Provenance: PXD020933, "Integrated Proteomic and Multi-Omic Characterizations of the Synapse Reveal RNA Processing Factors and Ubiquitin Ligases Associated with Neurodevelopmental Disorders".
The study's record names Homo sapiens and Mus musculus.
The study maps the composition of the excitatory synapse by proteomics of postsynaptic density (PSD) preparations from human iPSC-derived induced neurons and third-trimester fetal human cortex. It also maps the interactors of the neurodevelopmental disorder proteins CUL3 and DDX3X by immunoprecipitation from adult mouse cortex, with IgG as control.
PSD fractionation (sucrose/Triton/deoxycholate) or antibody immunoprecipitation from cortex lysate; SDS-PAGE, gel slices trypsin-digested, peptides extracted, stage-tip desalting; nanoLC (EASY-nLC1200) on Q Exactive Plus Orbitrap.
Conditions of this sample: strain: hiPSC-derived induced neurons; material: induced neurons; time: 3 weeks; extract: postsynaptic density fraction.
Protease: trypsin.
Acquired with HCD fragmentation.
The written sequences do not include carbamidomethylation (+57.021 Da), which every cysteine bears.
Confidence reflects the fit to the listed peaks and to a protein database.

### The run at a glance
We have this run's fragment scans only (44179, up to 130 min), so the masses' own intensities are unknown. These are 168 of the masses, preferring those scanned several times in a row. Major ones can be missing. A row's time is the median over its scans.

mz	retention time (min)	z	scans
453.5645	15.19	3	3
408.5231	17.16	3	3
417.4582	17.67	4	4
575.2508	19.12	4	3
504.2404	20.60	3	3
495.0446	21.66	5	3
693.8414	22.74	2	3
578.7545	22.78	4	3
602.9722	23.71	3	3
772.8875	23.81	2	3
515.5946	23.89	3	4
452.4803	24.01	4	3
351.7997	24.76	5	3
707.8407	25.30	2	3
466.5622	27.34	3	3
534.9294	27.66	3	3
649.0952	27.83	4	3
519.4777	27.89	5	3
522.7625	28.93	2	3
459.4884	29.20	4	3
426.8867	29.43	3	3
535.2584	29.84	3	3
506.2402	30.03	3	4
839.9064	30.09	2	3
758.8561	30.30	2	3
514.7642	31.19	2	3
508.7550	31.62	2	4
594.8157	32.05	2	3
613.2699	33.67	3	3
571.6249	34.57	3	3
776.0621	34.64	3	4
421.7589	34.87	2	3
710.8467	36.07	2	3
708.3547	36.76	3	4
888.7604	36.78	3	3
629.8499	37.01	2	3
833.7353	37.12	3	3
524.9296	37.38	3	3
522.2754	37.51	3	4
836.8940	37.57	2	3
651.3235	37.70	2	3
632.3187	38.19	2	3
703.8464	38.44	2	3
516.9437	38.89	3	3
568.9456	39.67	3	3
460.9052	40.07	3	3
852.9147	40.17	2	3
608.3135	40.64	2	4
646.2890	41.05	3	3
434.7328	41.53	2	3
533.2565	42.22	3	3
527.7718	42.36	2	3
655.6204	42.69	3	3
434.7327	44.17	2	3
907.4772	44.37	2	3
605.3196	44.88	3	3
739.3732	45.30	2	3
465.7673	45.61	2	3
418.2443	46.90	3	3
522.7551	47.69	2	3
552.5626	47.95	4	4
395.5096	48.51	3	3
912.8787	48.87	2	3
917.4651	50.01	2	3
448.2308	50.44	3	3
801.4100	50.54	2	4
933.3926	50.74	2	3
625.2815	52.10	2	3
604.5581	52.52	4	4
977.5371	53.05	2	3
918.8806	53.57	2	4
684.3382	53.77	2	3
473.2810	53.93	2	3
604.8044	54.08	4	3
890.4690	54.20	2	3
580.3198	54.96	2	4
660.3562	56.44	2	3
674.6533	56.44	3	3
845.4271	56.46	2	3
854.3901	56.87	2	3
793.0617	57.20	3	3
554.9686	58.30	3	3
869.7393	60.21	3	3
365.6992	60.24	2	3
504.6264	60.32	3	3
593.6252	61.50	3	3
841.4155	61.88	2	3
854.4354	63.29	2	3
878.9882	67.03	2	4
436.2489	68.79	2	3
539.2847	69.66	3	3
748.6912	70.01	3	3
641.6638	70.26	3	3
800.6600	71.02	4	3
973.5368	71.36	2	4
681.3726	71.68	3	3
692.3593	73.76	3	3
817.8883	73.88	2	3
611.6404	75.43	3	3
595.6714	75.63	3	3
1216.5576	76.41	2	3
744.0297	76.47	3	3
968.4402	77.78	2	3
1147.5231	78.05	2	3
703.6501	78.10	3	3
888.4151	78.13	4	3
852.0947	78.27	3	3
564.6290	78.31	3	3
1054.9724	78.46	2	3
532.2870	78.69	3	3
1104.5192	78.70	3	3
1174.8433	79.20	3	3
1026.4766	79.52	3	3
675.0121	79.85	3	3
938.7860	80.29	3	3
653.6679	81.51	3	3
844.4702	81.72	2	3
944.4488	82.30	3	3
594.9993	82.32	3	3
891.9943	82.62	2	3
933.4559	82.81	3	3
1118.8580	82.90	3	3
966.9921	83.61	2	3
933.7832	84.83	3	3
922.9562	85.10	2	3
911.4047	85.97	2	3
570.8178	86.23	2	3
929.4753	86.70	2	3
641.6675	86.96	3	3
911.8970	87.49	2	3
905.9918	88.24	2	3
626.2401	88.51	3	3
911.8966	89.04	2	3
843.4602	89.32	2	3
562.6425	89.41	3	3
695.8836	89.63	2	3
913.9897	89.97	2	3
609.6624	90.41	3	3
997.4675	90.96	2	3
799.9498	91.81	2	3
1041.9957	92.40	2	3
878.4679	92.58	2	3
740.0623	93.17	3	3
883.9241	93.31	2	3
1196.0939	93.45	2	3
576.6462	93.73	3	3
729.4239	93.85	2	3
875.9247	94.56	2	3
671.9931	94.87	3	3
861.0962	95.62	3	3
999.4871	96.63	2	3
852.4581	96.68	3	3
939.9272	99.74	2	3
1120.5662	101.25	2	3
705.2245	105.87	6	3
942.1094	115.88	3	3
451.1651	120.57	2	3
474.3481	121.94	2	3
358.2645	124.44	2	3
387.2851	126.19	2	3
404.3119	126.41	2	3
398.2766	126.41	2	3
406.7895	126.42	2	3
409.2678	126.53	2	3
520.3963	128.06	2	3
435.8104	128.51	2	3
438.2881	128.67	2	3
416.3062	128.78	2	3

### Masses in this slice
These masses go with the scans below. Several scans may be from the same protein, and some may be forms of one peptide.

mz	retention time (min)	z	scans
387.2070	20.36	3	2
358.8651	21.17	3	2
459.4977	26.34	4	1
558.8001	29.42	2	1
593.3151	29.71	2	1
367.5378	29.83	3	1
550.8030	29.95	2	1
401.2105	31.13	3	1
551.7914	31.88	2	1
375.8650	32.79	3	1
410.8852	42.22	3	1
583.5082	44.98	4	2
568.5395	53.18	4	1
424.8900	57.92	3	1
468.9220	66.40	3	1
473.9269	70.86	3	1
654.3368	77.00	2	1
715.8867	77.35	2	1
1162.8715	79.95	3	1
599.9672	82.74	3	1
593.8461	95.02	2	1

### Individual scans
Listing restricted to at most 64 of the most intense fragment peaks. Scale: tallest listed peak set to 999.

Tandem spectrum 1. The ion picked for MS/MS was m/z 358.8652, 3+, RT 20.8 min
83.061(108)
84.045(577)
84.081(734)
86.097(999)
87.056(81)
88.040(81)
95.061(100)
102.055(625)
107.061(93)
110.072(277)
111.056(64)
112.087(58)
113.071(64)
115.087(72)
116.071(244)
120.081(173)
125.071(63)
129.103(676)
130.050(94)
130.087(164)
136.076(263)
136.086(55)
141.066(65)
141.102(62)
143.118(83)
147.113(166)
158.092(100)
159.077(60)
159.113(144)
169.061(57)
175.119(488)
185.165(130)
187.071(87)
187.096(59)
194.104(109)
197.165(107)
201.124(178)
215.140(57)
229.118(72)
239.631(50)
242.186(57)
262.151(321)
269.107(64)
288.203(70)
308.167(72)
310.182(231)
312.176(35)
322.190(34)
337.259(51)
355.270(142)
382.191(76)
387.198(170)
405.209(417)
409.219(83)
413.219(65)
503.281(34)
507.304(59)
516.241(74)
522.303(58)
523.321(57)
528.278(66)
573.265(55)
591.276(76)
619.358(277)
Interpreted peaks: y1 +R = 175.12, y3 +ET = 405.21, y5 +GE = 591.28, b2 +KL = 242.19, b3 +L = 355.27, y1-NH3 = 158.09, y3-H2O = 387.20, y3-H2O²⁺ = 194.10, y4-H2O = 516.24, y5-H2O = 573.27, b3-H2O = 337.26, b5-H2O = 523.32, imm(E-H2O) = 84.05, imm(K-NH3) = 84.08, imm(L/I) = 86.10, imm(E) = 102.06, imm(R-NH3) = 112.09
ID: KLLEGEETR
Assignment confidence: almost certain
Protein: Neurofilament medium polypeptide (NEFM, P07197) (or a close relative)

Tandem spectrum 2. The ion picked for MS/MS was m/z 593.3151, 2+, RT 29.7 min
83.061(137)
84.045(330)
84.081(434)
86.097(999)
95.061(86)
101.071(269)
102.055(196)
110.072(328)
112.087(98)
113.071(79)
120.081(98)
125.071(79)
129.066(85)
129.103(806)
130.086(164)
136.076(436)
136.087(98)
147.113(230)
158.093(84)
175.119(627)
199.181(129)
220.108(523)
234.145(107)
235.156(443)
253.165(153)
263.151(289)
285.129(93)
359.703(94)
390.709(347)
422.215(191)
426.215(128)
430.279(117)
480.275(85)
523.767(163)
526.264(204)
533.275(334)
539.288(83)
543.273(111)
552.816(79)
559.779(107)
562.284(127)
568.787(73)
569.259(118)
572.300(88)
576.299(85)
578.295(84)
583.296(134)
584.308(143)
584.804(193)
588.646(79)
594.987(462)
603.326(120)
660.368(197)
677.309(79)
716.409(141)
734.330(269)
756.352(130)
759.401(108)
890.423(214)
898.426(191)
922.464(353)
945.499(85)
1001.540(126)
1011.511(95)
Interpreted peaks: y1 +R = 175.12, y4 +AAI = 430.28, y6 +TE = 660.37, y8 +DD = 890.42, y9²⁺ +R = 523.77, b4 = 526.26, b6 +TE = 756.35, b8 +AA = 898.43, b9 +I = 1011.51, y1-NH3 = 158.09, parent-H2O²⁺ = 584.31, parent-NH3²⁺ = 584.80, imm(E-H2O) = 84.05, imm(L/I) = 86.10, imm(E) = 102.06, imm(R-NH3) = 112.09
ID: [Delta:H(2)C(2)]-LRDDTEAAIR
Assignment confidence: more likely than not
Protein: Neurofilament medium polypeptide (NEFM, P07197), if the peptide is right

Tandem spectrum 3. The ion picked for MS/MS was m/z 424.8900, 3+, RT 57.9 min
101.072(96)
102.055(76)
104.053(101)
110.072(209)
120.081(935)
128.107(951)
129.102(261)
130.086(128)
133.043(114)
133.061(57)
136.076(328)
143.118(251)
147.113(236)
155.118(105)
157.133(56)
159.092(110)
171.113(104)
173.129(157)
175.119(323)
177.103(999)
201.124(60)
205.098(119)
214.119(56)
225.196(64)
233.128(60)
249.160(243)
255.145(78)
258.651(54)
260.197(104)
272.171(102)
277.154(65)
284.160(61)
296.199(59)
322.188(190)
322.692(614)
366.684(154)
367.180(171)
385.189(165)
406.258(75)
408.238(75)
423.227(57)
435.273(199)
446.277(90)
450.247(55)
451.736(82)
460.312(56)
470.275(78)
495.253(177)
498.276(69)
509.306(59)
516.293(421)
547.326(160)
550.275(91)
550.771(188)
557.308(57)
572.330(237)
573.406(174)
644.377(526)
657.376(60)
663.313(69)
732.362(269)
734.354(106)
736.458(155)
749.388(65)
Interpreted peaks: y1 +R = 175.12, y2 +F = 322.19, y3 +L = 435.27, y4 +H = 572.33, y5 +C = 732.36, y5²⁺ = 366.68, y6²⁺ +I = 423.23, y7²⁺ +G = 451.74, y8²⁺ +S = 495.25, b2 +[Acetyl]-LQ = 284.16, y9-H2O²⁺ = 550.28, y9-NH3²⁺ = 550.77, a1 = 128.11, imm(Q) = 101.07, imm(H) = 110.07, imm(F) = 120.08, imm(C(cam)) = 133.04
ID: [Acetyl]-LQSGICHLFR
Assignment confidence: highly likely
Protein: Aspartate--tRNA ligase, cytoplasmic (DARS1, P14868)

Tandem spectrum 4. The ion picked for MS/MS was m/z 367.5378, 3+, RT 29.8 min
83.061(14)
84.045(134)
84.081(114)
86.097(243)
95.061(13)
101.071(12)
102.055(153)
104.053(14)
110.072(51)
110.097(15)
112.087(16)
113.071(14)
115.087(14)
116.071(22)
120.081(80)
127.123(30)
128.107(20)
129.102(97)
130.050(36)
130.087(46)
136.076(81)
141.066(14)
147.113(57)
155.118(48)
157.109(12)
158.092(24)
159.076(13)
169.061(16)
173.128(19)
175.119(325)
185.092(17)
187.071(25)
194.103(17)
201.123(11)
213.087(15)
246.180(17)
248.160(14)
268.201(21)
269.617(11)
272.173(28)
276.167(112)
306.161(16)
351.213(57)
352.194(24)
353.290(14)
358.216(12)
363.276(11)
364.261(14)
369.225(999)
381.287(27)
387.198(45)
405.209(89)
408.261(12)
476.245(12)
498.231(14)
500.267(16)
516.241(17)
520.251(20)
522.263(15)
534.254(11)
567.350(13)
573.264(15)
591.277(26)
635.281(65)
Against scan 1, the neutral mass is about 26.02 Da heavier. Recurring here: scan 1's y1, y3 and y5. Moved by the same mass: that scan's b2 to 268.20, b3 to 381.29.
Interpreted peaks: y1 +R = 175.12, y2 +T = 276.17, y3 +E = 405.21, y4 +E = 534.25, y5 +G = 591.28, b1 +[Delta:H(2)C(2)]-K = 155.12, b2 +L = 268.20, b3 +L = 381.29, b5 +EG = 567.35, y1-H2O = 157.11, y1-NH3 = 158.09, y3-H2O = 387.20, y3-H2O²⁺ = 194.10, y4-H2O = 516.24, y5-H2O = 573.26, b3-H2O = 363.28, b3-NH3 = 364.26, a1 = 127.12, a3 = 353.29, imm(E-H2O) = 84.05, imm(K-NH3) = 84.08, imm(L/I) = 86.10, imm(E) = 102.06, imm(R-NH3) = 112.09
ID: [Delta:H(2)C(2)]-KLLEGEETR
Assignment confidence: highly likely
Protein: Neurofilament medium polypeptide (NEFM, P07197) (or a close relative)

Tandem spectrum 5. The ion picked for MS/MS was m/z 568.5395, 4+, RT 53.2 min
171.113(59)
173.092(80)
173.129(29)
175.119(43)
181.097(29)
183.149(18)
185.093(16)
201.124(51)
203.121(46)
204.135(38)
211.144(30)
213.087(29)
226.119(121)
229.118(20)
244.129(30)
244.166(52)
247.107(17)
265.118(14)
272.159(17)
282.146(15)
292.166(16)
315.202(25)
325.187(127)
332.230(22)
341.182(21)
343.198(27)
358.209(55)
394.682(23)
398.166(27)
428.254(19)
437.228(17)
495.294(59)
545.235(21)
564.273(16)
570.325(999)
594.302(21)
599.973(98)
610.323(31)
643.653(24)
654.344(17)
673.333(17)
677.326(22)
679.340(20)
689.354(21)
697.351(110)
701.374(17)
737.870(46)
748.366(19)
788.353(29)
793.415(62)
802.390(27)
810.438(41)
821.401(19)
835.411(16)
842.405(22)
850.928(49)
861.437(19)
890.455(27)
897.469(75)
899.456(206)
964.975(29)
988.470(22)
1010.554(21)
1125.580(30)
Interpreted peaks: y2 +GK = 204.14, y3 +K = 332.23, y4 +Y = 495.29, y5 +D = 610.32, y6 +S = 697.35, y7 +L = 810.44, y8 +S = 897.47, y9 +I = 1010.55, y10 +D = 1125.58, y14²⁺ = 793.42, y15²⁺ +D = 850.93, y16²⁺ +P = 899.46, y16³⁺ = 599.97, y17²⁺ +M = 964.98, y17³⁺ = 643.65, b2 +AT = 173.09, b3 +A = 244.13, b4 +V = 343.20, y3-NH3 = 315.20, y6-H2O = 679.34, y16-H2O²⁺ = 890.46, b3-H2O = 226.12, b4-H2O = 325.19, int AV = 171.11, int IS-CO = 173.13, int PD-CO = 185.09, int IS = 201.12, int PD = 213.09, int DI = 229.12, int TAV = 272.16, int YK = 292.17, int PDGQ = 398.17, int PDGQF = 545.24, int PDGQFK = 673.33
ID: ATAVMPDGQFKDISLSDYKGK
Assignment confidence: almost certain
Protein: Peroxiredoxin-1 (PRDX1, Q06830)

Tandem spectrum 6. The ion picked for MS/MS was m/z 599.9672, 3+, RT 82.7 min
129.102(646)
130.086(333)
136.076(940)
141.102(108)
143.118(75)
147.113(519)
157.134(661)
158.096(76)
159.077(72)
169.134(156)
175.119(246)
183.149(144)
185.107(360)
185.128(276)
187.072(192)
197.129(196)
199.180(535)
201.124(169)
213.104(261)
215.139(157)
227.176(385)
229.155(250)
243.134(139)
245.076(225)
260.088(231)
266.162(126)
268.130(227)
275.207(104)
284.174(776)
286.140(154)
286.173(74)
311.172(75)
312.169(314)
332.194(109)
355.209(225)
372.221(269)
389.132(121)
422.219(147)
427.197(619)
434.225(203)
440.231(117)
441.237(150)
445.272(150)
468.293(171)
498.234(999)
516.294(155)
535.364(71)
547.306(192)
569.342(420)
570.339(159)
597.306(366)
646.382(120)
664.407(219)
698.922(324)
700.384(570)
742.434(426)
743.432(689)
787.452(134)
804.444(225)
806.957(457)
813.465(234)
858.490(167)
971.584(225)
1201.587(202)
Interpreted peaks: y1 +K = 147.11, y2 +H = 284.17, y3 +A = 355.21, y4 +L = 468.29, y5 +T = 569.34, y6 +M = 700.38, y7 +L = 813.47, y11 = 1201.59, b2 +[Delta:H(2)C(2)]-VW = 312.17, b3 +D = 427.20, b4 +A = 498.23, b5 +V = 597.31, y1-H2O = 129.10, y1-NH3 = 130.09, y2-H2O = 266.16, int SGD = 260.09, int DAV = 286.14, int SGDE = 389.13
ID: [Delta:H(2)C(2)]-VWDAVSGDELMTLAHK
Assignment confidence: highly likely
Protein: Serine-threonine kinase receptor-associated protein (STRAP, Q9Y3F4)

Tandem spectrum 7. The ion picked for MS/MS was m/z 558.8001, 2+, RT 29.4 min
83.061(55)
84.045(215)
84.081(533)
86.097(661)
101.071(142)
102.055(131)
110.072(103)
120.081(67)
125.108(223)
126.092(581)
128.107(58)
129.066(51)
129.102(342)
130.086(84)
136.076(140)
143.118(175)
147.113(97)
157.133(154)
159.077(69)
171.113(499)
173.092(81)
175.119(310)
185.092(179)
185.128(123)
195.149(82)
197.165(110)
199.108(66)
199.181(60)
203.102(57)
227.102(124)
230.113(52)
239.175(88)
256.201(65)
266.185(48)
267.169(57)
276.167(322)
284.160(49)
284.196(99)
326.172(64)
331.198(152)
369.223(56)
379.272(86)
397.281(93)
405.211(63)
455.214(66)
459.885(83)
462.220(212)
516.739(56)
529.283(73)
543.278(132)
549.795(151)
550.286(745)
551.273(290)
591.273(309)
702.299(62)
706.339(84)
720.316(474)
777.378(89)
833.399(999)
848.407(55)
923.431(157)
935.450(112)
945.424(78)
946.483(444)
Compared with scan 1, the neutral mass is about 42.01 Da heavier. The peaks in common include that scan's y1, y3 and y5. Shifted by that mass: scan 1's b2 to 284.20, b3 to 397.28.
Interpreted peaks: y1 +R = 175.12, y2 +T = 276.17, y3 +E = 405.21, y5 +GE = 591.27, y6 +E = 720.32, y7 +L = 833.40, y8 +L = 946.48, b1 +[Acetyl]-K = 171.11, b2 +L = 284.20, b3 +L = 397.28, y6-H2O = 702.30, b2-H2O = 266.19, b2-NH3 = 267.17, b3-H2O = 379.27, a1 = 143.12, a2 = 256.20, parent-H2O²⁺ = 549.80, parent-NH3²⁺ = 550.29, imm(E-H2O) = 84.05, imm(K-NH3) = 84.08, imm(L/I) = 86.10, imm(E) = 102.06
ID: [Acetyl]-KLLEGEETR
Assignment confidence: highly likely
Protein: Neurofilament medium polypeptide (NEFM, P07197) (or a close relative)

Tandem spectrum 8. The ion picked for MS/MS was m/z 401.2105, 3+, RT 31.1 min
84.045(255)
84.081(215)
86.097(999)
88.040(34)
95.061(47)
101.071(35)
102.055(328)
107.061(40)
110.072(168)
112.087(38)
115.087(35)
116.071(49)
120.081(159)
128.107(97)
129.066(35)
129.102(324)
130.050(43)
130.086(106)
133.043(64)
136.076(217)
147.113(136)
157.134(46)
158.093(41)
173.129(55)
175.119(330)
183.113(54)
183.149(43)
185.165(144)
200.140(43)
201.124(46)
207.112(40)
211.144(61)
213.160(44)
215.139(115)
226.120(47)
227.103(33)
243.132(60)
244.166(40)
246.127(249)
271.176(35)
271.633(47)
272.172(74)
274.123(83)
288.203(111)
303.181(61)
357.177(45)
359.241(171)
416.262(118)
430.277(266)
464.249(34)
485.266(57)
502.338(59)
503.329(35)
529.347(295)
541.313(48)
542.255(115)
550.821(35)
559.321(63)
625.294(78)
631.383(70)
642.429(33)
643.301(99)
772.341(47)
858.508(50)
Interpreted peaks: y1 +R = 175.12, y2 +I = 288.20, y3 +A = 359.24, y4 +A = 430.28, y5 +E = 559.32, b4 = 542.26, b4²⁺ = 271.63, b5 +T = 643.30, b6 +E = 772.34, y1-NH3 = 158.09, y2-NH3 = 271.18, y5-H2O = 541.31, b5-H2O = 625.29, a1 = 128.11, imm(E-H2O) = 84.05, imm(L/I) = 86.10, imm(D) = 88.04, imm(E) = 102.06, imm(R-NH3) = 112.09
ID: [Acetyl]-LRDDTEAAIR
Assignment confidence: highly likely
Protein: Neurofilament medium polypeptide (NEFM, P07197)

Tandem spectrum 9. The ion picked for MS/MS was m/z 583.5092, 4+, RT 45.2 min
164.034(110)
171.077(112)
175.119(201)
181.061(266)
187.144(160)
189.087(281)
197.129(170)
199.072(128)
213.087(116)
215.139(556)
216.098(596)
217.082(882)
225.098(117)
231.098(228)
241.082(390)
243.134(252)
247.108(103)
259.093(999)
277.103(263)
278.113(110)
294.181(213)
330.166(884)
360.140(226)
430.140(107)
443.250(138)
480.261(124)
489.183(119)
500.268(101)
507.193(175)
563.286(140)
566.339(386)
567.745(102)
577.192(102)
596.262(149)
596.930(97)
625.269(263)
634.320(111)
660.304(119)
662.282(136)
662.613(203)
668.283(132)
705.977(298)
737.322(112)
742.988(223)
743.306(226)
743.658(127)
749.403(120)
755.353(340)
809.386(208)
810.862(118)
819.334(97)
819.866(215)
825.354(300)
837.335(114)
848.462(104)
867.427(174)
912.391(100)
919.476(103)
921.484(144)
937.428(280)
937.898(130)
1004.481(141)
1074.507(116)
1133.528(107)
Interpreted peaks: y2 +FK = 294.18, y3 +W = 480.26, y6 +AEE = 809.39, y8 +HQ = 1074.51, y13²⁺ = 825.35, y14³⁺ +H = 596.26, y15³⁺ +S = 625.27, y16³⁺ +E = 668.28, y17³⁺ +L = 705.98, b2 +SQ = 216.10, b2-NH3 = 199.07, int LES = 330.17
ID: SQLESHSDQNMHQAEEWFK
Assignment confidence: almost certain
Protein: Neurofilament medium polypeptide (NEFM, P07197)

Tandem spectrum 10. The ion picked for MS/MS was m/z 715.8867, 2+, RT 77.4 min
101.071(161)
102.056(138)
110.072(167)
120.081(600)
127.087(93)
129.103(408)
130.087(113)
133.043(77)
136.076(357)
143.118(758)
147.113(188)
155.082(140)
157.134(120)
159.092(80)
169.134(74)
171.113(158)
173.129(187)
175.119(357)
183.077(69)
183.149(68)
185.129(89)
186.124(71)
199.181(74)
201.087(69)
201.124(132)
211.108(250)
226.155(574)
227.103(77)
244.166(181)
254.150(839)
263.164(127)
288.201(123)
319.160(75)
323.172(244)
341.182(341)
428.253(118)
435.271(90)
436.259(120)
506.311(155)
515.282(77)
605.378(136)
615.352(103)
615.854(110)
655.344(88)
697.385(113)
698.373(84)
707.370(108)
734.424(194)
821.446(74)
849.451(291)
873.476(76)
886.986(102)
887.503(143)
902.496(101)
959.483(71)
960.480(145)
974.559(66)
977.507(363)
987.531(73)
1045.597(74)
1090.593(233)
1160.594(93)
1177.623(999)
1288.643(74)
Interpreted peaks: y1 +R = 175.12, y2 +L = 288.20, y3 +F = 435.27, y4 +A = 506.31, y5 +V = 605.38, y6 +E = 734.42, y7 +D = 849.45, y8 +Q = 977.51, y9 +L = 1090.59, y10 +S = 1177.62, b2 +[Delta:H(2)C(2)]-VQ = 254.15, b3 +S = 341.18, y8-NH3 = 960.48, y10-NH3 = 1160.59, y11-NH3 = 1288.64, b3-H2O = 323.17, b4-H2O = 436.26, a2 = 226.16, parent-NH3²⁺ = 707.37, int VA-CO = 143.12, int VA = 171.11, int SL-CO = 173.13, int SL = 201.12, imm(Q) = 101.07, imm(E) = 102.06, imm(F) = 120.08
ID: [Delta:H(2)C(2)]-VQSLQDEVAFLR
Assignment confidence: highly likely
Protein: Neurofilament medium polypeptide (NEFM, P07197)

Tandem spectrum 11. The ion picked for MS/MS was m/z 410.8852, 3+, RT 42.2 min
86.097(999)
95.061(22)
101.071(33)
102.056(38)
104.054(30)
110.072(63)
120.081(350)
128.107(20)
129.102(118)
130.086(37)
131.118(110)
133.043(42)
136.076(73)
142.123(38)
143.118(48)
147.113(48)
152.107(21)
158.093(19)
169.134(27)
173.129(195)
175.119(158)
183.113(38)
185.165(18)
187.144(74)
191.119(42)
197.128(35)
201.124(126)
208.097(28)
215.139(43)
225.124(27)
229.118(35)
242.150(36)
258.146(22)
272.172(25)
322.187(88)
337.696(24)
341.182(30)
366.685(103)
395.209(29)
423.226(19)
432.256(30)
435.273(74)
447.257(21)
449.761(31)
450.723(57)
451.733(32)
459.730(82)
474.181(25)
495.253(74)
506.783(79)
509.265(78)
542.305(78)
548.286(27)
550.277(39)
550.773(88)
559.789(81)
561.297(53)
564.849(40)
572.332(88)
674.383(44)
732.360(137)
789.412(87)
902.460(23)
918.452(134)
Against scan 3, the neutral mass is about 42.01 Da lighter. Recurring here: that scan's y2, y3, y4, y5, y5²⁺, y6²⁺, y7²⁺ and y8²⁺. Moved by the same mass: that scan's b2 to 242.15.
Interpreted peaks: y1 +R = 175.12, y2 +F = 322.19, y3 +L = 435.27, y4 +H = 572.33, y5 +C = 732.36, y5²⁺ = 366.69, y6²⁺ +I = 423.23, y7 +G = 902.46, y7²⁺ = 451.73, y8²⁺ +S = 495.25, b2 +LQ = 242.15, y1-NH3 = 158.09, y9-H2O²⁺ = 550.28, y9-NH3²⁺ = 550.77, b2-NH3 = 225.12, int SGI = 258.15, imm(L/I) = 86.10, imm(Q) = 101.07, imm(H) = 110.07, imm(F) = 120.08, imm(C(cam)) = 133.04
ID: LQSGICHLFR
Assignment confidence: almost certain
Protein: Aspartate--tRNA ligase, cytoplasmic (DARS1, P14868)

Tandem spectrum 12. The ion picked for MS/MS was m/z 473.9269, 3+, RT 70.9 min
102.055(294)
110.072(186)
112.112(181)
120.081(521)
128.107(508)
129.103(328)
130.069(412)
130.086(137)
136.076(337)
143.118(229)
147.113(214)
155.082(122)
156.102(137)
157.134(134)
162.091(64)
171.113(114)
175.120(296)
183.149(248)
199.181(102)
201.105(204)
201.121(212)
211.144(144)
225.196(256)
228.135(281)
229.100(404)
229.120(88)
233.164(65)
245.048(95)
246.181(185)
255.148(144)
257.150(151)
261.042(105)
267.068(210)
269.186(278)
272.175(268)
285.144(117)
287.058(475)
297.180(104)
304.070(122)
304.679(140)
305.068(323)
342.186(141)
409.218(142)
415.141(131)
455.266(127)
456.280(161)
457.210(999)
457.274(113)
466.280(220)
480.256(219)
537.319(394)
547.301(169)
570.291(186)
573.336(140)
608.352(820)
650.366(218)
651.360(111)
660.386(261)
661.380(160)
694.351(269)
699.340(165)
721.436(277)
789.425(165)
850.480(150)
Interpreted peaks: y1 +K = 147.11, y3 +YR = 466.28, y4 +A = 537.32, y5 +A = 608.35, y5²⁺ = 304.68, y6 +I = 721.44, y7 +E = 850.48, b2 +[Delta:H(2)C(2)]-MA = 229.10, b3 +L = 342.19, b4 +D = 457.21, b5 +I = 570.29, b6 +E = 699.34, y1-H2O = 129.10, y1-NH3 = 130.09, a1 = 130.07, a2 = 201.11, imm(E) = 102.06, imm(Y) = 136.08
ID: [Delta:H(2)C(2)]-MALDIEIAAYRK
Assignment confidence: highly likely
Protein: Neurofilament medium polypeptide (NEFM, P07197) (or a close relative)

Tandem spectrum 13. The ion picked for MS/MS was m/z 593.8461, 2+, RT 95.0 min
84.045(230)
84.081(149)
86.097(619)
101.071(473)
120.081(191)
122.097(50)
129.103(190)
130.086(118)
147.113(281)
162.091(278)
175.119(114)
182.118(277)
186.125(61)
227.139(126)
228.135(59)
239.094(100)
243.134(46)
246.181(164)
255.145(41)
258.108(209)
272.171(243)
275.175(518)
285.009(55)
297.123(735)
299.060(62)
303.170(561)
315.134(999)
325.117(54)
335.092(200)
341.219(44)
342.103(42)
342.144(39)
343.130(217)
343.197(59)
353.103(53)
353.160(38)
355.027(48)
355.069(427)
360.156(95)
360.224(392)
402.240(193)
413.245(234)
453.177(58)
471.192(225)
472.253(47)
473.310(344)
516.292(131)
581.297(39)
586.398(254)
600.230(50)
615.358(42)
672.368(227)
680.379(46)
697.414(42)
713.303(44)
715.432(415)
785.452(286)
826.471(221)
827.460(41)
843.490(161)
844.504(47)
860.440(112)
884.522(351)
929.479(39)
Interpreted peaks: y1 +R = 175.12, y2 +P = 272.17, y4 +AE = 472.25, y6 +SL = 672.37, y7 +I = 785.45, y8 +V = 884.52, b2 +[Delta:H(2)C(2)]-IY = 303.17, b3 +V = 402.24, b6 +ISL = 715.43, y2-NH3 = 255.15, a2 = 275.18, imm(E-H2O) = 84.05, imm(L/I) = 86.10
ID: [Delta:H(2)C(2)]-IYVISLAEPR
Assignment confidence: more likely than not
Protein: Aspartate--tRNA ligase, cytoplasmic (DARS1, P14868), if the peptide is right

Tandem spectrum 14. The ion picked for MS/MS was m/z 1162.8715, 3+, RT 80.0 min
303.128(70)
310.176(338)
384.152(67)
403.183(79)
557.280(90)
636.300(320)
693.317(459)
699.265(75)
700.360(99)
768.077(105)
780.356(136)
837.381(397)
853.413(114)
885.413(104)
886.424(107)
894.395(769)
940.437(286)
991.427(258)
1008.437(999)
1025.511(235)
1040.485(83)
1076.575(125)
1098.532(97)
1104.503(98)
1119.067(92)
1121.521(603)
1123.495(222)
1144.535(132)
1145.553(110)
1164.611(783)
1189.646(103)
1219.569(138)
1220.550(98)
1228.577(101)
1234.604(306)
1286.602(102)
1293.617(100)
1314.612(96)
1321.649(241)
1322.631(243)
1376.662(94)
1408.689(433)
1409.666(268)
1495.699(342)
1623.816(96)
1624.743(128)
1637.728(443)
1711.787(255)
Interpreted peaks: y2 +YK = 310.18, y6 = 636.30, y7 +G = 693.32, y8 +S = 780.36, y9 +G = 837.38, y10 +G = 894.40, y11 +N = 1008.44, y12 +L = 1121.52, y13 +L = 1234.60, y14 +S = 1321.65, y15 +S = 1408.69, y16 +S = 1495.70, b8 = 853.41, b9 +S = 940.44, b11 +SA = 1098.53, b13 +ES = 1314.61, y11-NH3 = 991.43, y12-NH3 = 1104.50, a13 = 1286.60, int SQS = 303.13, int SSLD = 403.18
ID: LAYSSAM[Oxidation]LSSAESSLDFSQSSSLLNGGSGPGGDYK
Assignment confidence: highly likely
Protein: Neurofilament medium polypeptide (NEFM, P07197)

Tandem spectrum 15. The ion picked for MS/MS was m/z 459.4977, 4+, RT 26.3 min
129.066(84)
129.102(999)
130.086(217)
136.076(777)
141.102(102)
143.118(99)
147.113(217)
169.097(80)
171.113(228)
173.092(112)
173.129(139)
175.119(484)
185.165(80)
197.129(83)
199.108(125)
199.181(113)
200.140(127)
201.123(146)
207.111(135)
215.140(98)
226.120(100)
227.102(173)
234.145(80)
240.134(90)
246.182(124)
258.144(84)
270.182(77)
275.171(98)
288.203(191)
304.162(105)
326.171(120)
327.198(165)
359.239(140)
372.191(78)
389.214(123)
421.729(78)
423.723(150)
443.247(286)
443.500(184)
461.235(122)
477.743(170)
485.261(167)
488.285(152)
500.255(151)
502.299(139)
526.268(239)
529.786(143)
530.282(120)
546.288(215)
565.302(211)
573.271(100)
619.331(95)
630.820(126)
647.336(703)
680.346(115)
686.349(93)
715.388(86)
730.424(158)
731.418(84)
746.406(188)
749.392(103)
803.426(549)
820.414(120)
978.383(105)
Interpreted peaks: y1 +R = 175.12, y2 +I = 288.20, y3 +A = 359.24, y4 +E = 488.29, y6 +NK = 730.42, y9²⁺ +AEQ = 529.79, y10²⁺ +A = 565.30, y12²⁺ +TE = 680.35, b7²⁺ = 389.21, y8-H2O²⁺ = 485.26, a2 = 207.11, int NKE = 372.19, imm(Y) = 136.08
ID: YAKLTEAAEQNKEAIR
Assignment confidence: almost certain
Protein: Neurofilament medium polypeptide (NEFM, P07197)

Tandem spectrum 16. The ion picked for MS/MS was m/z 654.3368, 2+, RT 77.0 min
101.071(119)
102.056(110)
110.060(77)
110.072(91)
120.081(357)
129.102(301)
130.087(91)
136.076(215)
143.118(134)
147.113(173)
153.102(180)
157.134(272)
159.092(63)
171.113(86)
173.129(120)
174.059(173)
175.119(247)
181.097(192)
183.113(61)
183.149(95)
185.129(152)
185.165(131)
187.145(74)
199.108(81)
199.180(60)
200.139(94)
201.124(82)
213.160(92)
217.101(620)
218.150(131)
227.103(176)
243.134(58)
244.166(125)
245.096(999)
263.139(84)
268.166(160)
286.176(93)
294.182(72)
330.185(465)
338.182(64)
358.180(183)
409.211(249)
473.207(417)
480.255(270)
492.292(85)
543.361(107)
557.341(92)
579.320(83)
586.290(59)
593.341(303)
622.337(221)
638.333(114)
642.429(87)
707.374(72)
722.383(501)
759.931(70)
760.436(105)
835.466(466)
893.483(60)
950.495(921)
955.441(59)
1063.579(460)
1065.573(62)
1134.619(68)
Interpreted peaks: y1 +R = 175.12, y2 +Y = 338.18, y4 +AA = 480.26, y5 +I = 593.34, y6 +E = 722.38, y7 +I = 835.47, y8 +D = 950.50, y9 +L = 1063.58, y10 +A = 1134.62, b1 +[Delta:H(2)C(2)]-M[Oxidation] = 174.06, b2 +A = 245.10, b3 +L = 358.18, b4 +D = 473.21, b5 +I = 586.29, b2-CH4SO = 181.10, b3-CH4SO = 294.18, b4-CH4SO = 409.21, a2 = 217.10, a3 = 330.19, parent-CH4SO²⁺ = 622.34, int AL-CO = 157.13, int AL = 185.13, int IE = 243.13, imm(E) = 102.06, imm(Y) = 136.08
ID: [Delta:H(2)C(2)]-M[Oxidation]ALDIEIAAYR
Assignment confidence: highly likely
Protein: Neurofilament medium polypeptide (NEFM, P07197) (or a close relative)

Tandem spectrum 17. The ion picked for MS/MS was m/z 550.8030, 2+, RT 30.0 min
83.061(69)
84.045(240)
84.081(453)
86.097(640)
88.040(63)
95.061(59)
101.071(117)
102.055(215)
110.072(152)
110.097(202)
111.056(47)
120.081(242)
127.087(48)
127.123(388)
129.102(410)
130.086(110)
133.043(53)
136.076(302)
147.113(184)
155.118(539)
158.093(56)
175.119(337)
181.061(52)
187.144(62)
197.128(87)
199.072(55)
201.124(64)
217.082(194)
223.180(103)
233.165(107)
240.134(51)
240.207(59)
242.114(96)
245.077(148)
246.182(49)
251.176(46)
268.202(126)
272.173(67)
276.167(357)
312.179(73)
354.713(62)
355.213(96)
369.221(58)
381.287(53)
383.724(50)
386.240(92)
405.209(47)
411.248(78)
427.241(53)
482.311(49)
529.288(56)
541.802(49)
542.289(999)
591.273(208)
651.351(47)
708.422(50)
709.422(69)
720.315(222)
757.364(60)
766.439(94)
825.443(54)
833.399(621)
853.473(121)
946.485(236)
The same neutral mass as scan 4, at another charge and at about the same time. Recurring here: that scan's b1, b2, b3, y1, y2, y3 and y5.
Interpreted peaks: y1 +R = 175.12, y2 +T = 276.17, y3 +E = 405.21, y5 +GE = 591.27, y6 +E = 720.32, y7 +L = 833.40, y8 +L = 946.49, b1 +[Delta:H(2)C(2)]-K = 155.12, b2 +L = 268.20, b3 +L = 381.29, b7 = 825.44, y1-NH3 = 158.09, b2-NH3 = 251.18, a1 = 127.12, a2 = 240.21, parent-H2O²⁺ = 541.80, parent-NH3²⁺ = 542.29, imm(E-H2O) = 84.05, imm(K-NH3) = 84.08, imm(L/I) = 86.10, imm(E) = 102.06
ID: [Delta:H(2)C(2)]-KLLEGEETR
Assignment confidence: highly likely
Protein: Neurofilament medium polypeptide (NEFM, P07197) (or a close relative)

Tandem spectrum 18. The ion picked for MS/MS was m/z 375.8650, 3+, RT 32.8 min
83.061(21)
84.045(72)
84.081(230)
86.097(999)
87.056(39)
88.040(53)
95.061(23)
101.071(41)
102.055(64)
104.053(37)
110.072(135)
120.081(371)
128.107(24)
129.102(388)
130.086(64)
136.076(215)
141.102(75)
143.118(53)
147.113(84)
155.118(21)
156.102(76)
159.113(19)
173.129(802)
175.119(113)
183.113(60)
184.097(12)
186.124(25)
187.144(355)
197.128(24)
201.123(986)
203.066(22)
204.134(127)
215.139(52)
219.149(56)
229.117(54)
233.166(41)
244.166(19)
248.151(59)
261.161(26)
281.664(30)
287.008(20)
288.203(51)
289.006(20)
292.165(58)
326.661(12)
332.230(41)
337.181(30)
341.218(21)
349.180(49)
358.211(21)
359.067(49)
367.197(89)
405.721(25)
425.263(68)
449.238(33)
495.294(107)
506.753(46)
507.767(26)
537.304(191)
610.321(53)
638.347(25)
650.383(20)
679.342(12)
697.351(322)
Against scan 5, this peptide measures about 1145.56 Da lighter. The peaks in common include scan 5's y2, y3, y4, y5 and y6.
Interpreted peaks: y1 +K = 147.11, y2 +G = 204.13, y3 +K = 332.23, y4 +Y = 495.29, y4²⁺ = 248.15, y5 +D = 610.32, y6 +S = 697.35, y6²⁺ = 349.18, y7²⁺ +L = 405.72, y8²⁺ +S = 449.24, b2 +DI = 229.12, y1-H2O = 129.10, y1-NH3 = 130.09, y2-H2O = 186.12, y6-H2O = 679.34, a1 = 88.04, a2 = 201.12, int SD = 203.07, int YK = 292.17, imm(K-NH3) = 84.08, imm(L/I) = 86.10, imm(Y) = 136.08
ID: DISLSDYKGK
Assignment confidence: almost certain
Protein: Peroxiredoxin-1 (PRDX1, Q06830)

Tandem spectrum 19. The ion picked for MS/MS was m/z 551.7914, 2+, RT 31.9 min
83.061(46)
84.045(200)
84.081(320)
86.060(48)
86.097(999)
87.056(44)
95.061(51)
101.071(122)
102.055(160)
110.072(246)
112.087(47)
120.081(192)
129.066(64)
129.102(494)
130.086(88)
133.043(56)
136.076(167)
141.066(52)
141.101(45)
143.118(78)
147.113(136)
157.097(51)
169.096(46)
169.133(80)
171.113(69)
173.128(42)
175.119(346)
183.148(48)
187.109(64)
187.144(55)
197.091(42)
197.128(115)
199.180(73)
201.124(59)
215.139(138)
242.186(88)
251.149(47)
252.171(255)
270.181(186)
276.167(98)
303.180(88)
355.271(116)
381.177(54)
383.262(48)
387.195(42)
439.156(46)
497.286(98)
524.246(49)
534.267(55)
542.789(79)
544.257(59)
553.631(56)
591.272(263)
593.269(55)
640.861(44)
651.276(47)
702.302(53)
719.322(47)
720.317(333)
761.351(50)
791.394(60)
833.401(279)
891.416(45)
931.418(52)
Interpreted peaks: y1 +R = 175.12, y2 +T = 276.17, y5 +GEE = 591.27, y6 +E = 720.32, y7 +L = 833.40, b2 +K[Formyl]L = 270.18, b3 +L = 383.26, y3-H2O = 387.20, y6-H2O = 702.30, b2-H2O = 252.17, a1 = 129.10, a2 = 242.19, a3 = 355.27, parent-H2O²⁺ = 542.79, imm(E-H2O) = 84.05, imm(L/I) = 86.10, imm(E) = 102.06, imm(R-NH3) = 112.09
ID: K[Formyl]LLEGEETR
Assignment confidence: less likely
Runners-up: [Formyl]-KLLEGEETR, less likely
These differ only in where the modification sits.
Protein: Neurofilament medium polypeptide (NEFM, P07197) (or a close relative), if the peptide is right

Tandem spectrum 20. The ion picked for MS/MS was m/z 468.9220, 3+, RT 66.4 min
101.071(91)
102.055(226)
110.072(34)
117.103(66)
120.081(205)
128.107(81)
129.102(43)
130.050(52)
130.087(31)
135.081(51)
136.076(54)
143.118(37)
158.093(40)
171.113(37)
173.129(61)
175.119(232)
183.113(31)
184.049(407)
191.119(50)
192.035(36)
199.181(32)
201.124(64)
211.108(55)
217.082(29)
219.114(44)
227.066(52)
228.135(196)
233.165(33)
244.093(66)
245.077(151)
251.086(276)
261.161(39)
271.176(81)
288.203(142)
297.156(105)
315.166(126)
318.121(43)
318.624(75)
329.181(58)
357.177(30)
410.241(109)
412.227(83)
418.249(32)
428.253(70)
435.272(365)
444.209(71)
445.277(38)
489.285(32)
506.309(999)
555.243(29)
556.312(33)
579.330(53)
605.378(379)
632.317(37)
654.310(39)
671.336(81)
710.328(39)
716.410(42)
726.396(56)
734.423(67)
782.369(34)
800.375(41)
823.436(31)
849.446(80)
Against scan 10, the neutral mass is about 26.01 Da lighter. Shared peaks include scan 10's y1, y2, y3, y4, y5, y6 and y7. Moved by the same mass: scan 10's b2 to 228.14, b3 to 315.17.
Interpreted peaks: y1 +R = 175.12, y2 +L = 288.20, y3 +F = 435.27, y4 +A = 506.31, y5 +V = 605.38, y6 +E = 734.42, y7 +D = 849.45, b2 +VQ = 228.14, b3 +S = 315.17, b4 +L = 428.25, b5 +Q = 556.31, b6 +D = 671.34, b7 +E = 800.38, y1-NH3 = 158.09, y2-NH3 = 271.18, y3-NH3 = 418.25, y4-NH3 = 489.29, y6-H2O = 716.41, b2-NH3 = 211.11, b3-H2O = 297.16, b4-H2O = 410.24, b6-NH3 = 654.31, b7-H2O = 782.37, int VA-CO = 143.12, int VA = 171.11, int SL-CO = 173.13, int SL-H2O = 183.11, int AF-CO = 191.12, int SL = 201.12, int DE-CO = 217.08, int AF = 219.11, int DE-H2O = 227.07, int FL-CO = 233.17, int QD = 244.09, int DE = 245.08, int FL = 261.16, int QSL = 329.18, int LQD = 357.18, int SLQD = 444.21, imm(Q) = 101.07, imm(E) = 102.06, imm(F) = 120.08
ID: VQSLQDEVAFLR
Assignment confidence: almost certain
Protein: Neurofilament medium polypeptide (NEFM, P07197)

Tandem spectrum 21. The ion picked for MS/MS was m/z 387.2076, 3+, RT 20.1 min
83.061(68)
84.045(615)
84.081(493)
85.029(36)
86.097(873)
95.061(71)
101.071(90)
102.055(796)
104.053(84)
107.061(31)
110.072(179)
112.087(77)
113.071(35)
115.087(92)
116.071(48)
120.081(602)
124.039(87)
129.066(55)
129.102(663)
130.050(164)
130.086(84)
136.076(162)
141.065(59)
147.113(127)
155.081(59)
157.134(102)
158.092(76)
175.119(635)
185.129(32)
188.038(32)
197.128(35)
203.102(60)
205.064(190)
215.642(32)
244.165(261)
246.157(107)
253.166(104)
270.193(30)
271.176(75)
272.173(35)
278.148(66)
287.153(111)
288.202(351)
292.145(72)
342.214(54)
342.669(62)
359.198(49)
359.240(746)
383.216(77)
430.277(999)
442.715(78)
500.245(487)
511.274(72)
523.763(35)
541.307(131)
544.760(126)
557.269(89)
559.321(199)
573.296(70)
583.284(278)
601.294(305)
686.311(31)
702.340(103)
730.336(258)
Against scan 8, this peptide measures about 42.01 Da lighter. Shared peaks include that scan's y1, y2, y3, y4 and y5. Moved by the same mass: that scan's b4 to 500.25, b5 to 601.29, b6 to 730.34.
Interpreted peaks: y1 +R = 175.12, y2 +I = 288.20, y3 +A = 359.24, y4 +A = 430.28, y4²⁺ = 215.64, y5 +E = 559.32, y9²⁺ = 523.76, b2 +LR = 270.19, b4 +DD = 500.25, b5 +T = 601.29, b6 +E = 730.34, y1-NH3 = 158.09, y2-NH3 = 271.18, y3-NH3 = 342.21, y5-H2O = 541.31, b2-NH3 = 253.17, b5-H2O = 583.28, b5-H2O²⁺ = 292.15, a5 = 573.30, a6 = 702.34, int AI-CO = 157.13, int AI = 185.13, imm(E-H2O) = 84.05, imm(L/I) = 86.10, imm(E) = 102.06, imm(R-NH3) = 112.09
ID: LRDDTEAAIR
Assignment confidence: almost certain
Protein: Neurofilament medium polypeptide (NEFM, P07197)

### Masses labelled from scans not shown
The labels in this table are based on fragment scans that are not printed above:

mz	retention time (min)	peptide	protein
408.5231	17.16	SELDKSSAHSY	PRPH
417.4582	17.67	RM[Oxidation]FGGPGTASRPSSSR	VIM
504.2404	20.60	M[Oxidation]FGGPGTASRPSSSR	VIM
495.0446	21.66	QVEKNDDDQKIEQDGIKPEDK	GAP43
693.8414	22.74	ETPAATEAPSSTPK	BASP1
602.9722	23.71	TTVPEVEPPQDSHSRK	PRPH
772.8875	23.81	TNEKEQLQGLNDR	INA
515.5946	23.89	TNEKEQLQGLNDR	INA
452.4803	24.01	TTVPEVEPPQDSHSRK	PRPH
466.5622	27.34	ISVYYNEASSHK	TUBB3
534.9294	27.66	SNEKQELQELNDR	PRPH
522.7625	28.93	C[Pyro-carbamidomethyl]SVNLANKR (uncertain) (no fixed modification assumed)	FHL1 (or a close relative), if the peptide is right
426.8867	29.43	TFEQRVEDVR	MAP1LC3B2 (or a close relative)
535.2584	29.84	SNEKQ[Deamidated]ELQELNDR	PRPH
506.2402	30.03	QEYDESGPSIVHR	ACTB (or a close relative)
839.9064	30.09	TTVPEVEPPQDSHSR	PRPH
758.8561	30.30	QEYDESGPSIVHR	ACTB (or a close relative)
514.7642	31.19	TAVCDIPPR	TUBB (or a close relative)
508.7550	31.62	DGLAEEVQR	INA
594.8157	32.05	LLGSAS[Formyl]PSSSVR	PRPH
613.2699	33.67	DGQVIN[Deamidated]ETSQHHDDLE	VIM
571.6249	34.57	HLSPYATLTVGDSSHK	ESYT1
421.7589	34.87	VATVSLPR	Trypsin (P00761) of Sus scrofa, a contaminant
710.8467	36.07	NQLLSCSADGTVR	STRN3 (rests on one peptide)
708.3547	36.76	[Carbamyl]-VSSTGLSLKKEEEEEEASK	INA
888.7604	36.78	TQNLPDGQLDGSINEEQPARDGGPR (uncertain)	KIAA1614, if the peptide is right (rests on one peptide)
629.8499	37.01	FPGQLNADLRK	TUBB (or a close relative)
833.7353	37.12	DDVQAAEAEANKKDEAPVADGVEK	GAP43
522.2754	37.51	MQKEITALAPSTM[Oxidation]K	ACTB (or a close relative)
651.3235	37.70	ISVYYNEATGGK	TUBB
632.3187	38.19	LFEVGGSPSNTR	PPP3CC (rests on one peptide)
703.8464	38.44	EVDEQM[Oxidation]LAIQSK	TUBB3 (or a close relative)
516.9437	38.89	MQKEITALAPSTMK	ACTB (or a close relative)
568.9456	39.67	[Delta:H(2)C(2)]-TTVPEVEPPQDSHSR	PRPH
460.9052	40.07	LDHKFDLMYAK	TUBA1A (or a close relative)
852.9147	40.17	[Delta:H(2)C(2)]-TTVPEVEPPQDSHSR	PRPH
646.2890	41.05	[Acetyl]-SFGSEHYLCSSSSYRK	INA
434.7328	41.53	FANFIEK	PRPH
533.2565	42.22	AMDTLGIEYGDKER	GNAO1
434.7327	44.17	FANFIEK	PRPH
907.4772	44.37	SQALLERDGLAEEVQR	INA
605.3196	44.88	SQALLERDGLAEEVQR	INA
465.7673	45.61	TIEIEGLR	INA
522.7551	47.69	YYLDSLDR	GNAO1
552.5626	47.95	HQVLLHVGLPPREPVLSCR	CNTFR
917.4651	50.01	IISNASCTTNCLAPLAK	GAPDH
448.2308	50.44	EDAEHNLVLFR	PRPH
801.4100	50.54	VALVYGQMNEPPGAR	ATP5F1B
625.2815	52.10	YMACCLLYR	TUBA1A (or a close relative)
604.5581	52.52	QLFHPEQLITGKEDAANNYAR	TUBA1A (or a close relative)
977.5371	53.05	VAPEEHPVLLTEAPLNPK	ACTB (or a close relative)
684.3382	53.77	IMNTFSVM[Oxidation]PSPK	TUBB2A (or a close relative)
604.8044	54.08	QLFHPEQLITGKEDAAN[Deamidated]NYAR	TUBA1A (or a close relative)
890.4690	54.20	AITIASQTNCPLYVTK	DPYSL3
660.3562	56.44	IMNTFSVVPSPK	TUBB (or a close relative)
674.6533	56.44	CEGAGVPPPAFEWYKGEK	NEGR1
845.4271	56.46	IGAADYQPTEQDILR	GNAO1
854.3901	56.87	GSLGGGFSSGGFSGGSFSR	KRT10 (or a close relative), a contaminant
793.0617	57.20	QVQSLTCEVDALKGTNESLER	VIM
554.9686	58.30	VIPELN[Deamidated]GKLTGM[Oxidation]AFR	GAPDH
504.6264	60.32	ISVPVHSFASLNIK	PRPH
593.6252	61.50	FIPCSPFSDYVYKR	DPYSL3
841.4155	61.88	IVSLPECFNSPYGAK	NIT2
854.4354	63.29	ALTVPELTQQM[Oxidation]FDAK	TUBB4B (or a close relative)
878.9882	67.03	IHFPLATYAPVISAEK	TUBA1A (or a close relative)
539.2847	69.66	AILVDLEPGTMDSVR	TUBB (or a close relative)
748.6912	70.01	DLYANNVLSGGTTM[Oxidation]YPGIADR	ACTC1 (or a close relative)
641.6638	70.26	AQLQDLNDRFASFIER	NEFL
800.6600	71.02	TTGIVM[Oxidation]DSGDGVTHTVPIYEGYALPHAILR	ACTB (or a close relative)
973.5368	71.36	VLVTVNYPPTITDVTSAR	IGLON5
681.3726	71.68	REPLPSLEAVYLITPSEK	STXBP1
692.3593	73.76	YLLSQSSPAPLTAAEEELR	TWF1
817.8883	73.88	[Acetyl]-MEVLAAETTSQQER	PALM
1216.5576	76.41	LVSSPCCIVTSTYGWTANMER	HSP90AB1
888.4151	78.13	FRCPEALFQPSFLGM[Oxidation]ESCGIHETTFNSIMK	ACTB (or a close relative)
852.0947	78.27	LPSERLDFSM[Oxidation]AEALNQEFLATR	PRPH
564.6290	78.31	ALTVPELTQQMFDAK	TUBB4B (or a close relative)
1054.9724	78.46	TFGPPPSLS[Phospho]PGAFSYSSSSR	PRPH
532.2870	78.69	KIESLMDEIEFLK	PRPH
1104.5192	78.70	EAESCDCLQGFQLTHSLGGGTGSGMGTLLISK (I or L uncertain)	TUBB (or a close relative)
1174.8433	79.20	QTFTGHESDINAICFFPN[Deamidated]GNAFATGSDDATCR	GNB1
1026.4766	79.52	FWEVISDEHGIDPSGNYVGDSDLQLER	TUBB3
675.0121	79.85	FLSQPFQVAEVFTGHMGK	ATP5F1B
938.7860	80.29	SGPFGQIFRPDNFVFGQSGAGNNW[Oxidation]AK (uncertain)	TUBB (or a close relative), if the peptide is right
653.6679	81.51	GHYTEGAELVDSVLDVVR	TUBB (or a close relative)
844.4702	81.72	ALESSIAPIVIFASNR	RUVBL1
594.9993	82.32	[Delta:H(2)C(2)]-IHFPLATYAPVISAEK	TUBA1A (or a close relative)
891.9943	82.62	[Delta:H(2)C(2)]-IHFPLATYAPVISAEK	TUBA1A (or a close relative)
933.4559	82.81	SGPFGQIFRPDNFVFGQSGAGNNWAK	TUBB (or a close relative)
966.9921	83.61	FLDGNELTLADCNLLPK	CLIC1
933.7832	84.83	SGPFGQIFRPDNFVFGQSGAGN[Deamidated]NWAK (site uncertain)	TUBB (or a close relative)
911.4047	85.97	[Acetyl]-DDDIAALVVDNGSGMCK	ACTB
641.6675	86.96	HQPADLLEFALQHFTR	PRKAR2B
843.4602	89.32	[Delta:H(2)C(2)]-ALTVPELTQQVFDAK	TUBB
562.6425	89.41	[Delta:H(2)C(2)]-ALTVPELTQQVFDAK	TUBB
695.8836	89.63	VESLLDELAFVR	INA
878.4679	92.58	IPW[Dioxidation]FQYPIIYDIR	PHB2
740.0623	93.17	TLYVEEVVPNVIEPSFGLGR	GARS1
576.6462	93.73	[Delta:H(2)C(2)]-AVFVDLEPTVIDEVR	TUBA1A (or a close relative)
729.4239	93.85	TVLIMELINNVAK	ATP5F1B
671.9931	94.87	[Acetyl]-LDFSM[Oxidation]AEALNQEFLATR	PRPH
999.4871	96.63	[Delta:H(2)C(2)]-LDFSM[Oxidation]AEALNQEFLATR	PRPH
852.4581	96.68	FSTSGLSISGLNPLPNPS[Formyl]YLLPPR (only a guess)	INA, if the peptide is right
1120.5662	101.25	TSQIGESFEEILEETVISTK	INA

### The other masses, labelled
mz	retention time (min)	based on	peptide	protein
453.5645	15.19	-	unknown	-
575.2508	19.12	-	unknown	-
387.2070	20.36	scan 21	LRDDTEAAIR	NEFM
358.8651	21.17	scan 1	KLLEGEETR	NEFM (or a close relative)
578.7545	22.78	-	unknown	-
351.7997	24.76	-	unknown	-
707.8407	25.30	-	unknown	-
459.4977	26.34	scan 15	YAKLTEAAEQNKEAIR	NEFM
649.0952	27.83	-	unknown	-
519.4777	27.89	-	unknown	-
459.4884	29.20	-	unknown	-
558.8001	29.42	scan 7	[Acetyl]-KLLEGEETR	NEFM (or a close relative)
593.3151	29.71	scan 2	[Delta:H(2)C(2)]-LRDDTEAAIR (uncertain)	NEFM, if the peptide is right
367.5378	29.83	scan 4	[Delta:H(2)C(2)]-KLLEGEETR	NEFM (or a close relative)
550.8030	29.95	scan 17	[Delta:H(2)C(2)]-KLLEGEETR	NEFM (or a close relative)
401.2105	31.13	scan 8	[Acetyl]-LRDDTEAAIR	NEFM
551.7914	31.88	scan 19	K[Formyl]LLEGEETR (only a guess)	NEFM (or a close relative), if the peptide is right
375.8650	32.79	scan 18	DISLSDYKGK	PRDX1
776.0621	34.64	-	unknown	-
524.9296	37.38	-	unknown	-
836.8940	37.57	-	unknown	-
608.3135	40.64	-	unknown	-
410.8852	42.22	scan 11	LQSGICHLFR	DARS1
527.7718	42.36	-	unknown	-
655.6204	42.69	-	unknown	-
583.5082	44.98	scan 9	SQLESHSDQNMHQAEEWFK	NEFM
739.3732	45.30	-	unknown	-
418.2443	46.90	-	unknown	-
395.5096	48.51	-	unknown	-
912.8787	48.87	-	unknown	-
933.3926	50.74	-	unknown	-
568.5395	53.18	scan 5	ATAVMPDGQFKDISLSDYKGK	PRDX1
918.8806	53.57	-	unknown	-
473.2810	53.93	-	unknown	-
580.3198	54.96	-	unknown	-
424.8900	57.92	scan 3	[Acetyl]-LQSGICHLFR	DARS1
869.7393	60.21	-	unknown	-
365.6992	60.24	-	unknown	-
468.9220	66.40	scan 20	VQSLQDEVAFLR	NEFM
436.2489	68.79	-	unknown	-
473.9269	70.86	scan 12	[Delta:H(2)C(2)]-MALDIEIAAYRK	NEFM (or a close relative)
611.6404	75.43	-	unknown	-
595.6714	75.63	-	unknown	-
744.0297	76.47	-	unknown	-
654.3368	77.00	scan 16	[Delta:H(2)C(2)]-M[Oxidation]ALDIEIAAYR	NEFM (or a close relative)
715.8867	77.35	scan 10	[Delta:H(2)C(2)]-VQSLQDEVAFLR	NEFM
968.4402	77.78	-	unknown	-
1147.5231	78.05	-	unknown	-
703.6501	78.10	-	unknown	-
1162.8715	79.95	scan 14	LAYSSAM[Oxidation]LSSAESSLDFSQSSSLLNGGSGPGGDYK	NEFM
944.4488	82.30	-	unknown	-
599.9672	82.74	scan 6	[Delta:H(2)C(2)]-VWDAVSGDELMTLAHK	STRAP
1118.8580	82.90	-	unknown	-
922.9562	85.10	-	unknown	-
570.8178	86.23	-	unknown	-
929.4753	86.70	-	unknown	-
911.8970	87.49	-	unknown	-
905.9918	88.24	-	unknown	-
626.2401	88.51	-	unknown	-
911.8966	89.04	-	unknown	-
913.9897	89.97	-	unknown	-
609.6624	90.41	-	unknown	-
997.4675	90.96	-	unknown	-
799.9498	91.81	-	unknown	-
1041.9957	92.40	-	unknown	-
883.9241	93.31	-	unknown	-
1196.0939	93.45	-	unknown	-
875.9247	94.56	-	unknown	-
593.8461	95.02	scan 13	[Delta:H(2)C(2)]-IYVISLAEPR (uncertain)	DARS1, if the peptide is right
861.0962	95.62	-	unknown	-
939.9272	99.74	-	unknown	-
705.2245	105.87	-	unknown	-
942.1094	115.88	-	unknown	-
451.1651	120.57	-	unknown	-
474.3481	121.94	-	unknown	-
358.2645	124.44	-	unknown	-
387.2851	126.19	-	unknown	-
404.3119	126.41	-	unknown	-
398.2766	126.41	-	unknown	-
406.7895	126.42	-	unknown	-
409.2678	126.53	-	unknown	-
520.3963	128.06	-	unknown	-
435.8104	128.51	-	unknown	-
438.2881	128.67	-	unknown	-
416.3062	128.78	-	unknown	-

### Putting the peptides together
- Scans 1, 4, 7, 8, 9, 10, 12, 14, 15, 16, 17, 20 and 21: 8 peptides of Neurofilament medium polypeptide (NEFM, P07197). These scans cover residues 61-95, 195-204, 224-235, 275-293, 296-311 and 392-411 of its 916 residues. 3 of the peptides could also come from a close relative. Scans 2 and 19 may belong here too.
- Scans 5 and 18: 2 peptides of Peroxiredoxin-1 (PRDX1, Q06830). These scans cover residues 17-37 of its 199 residues.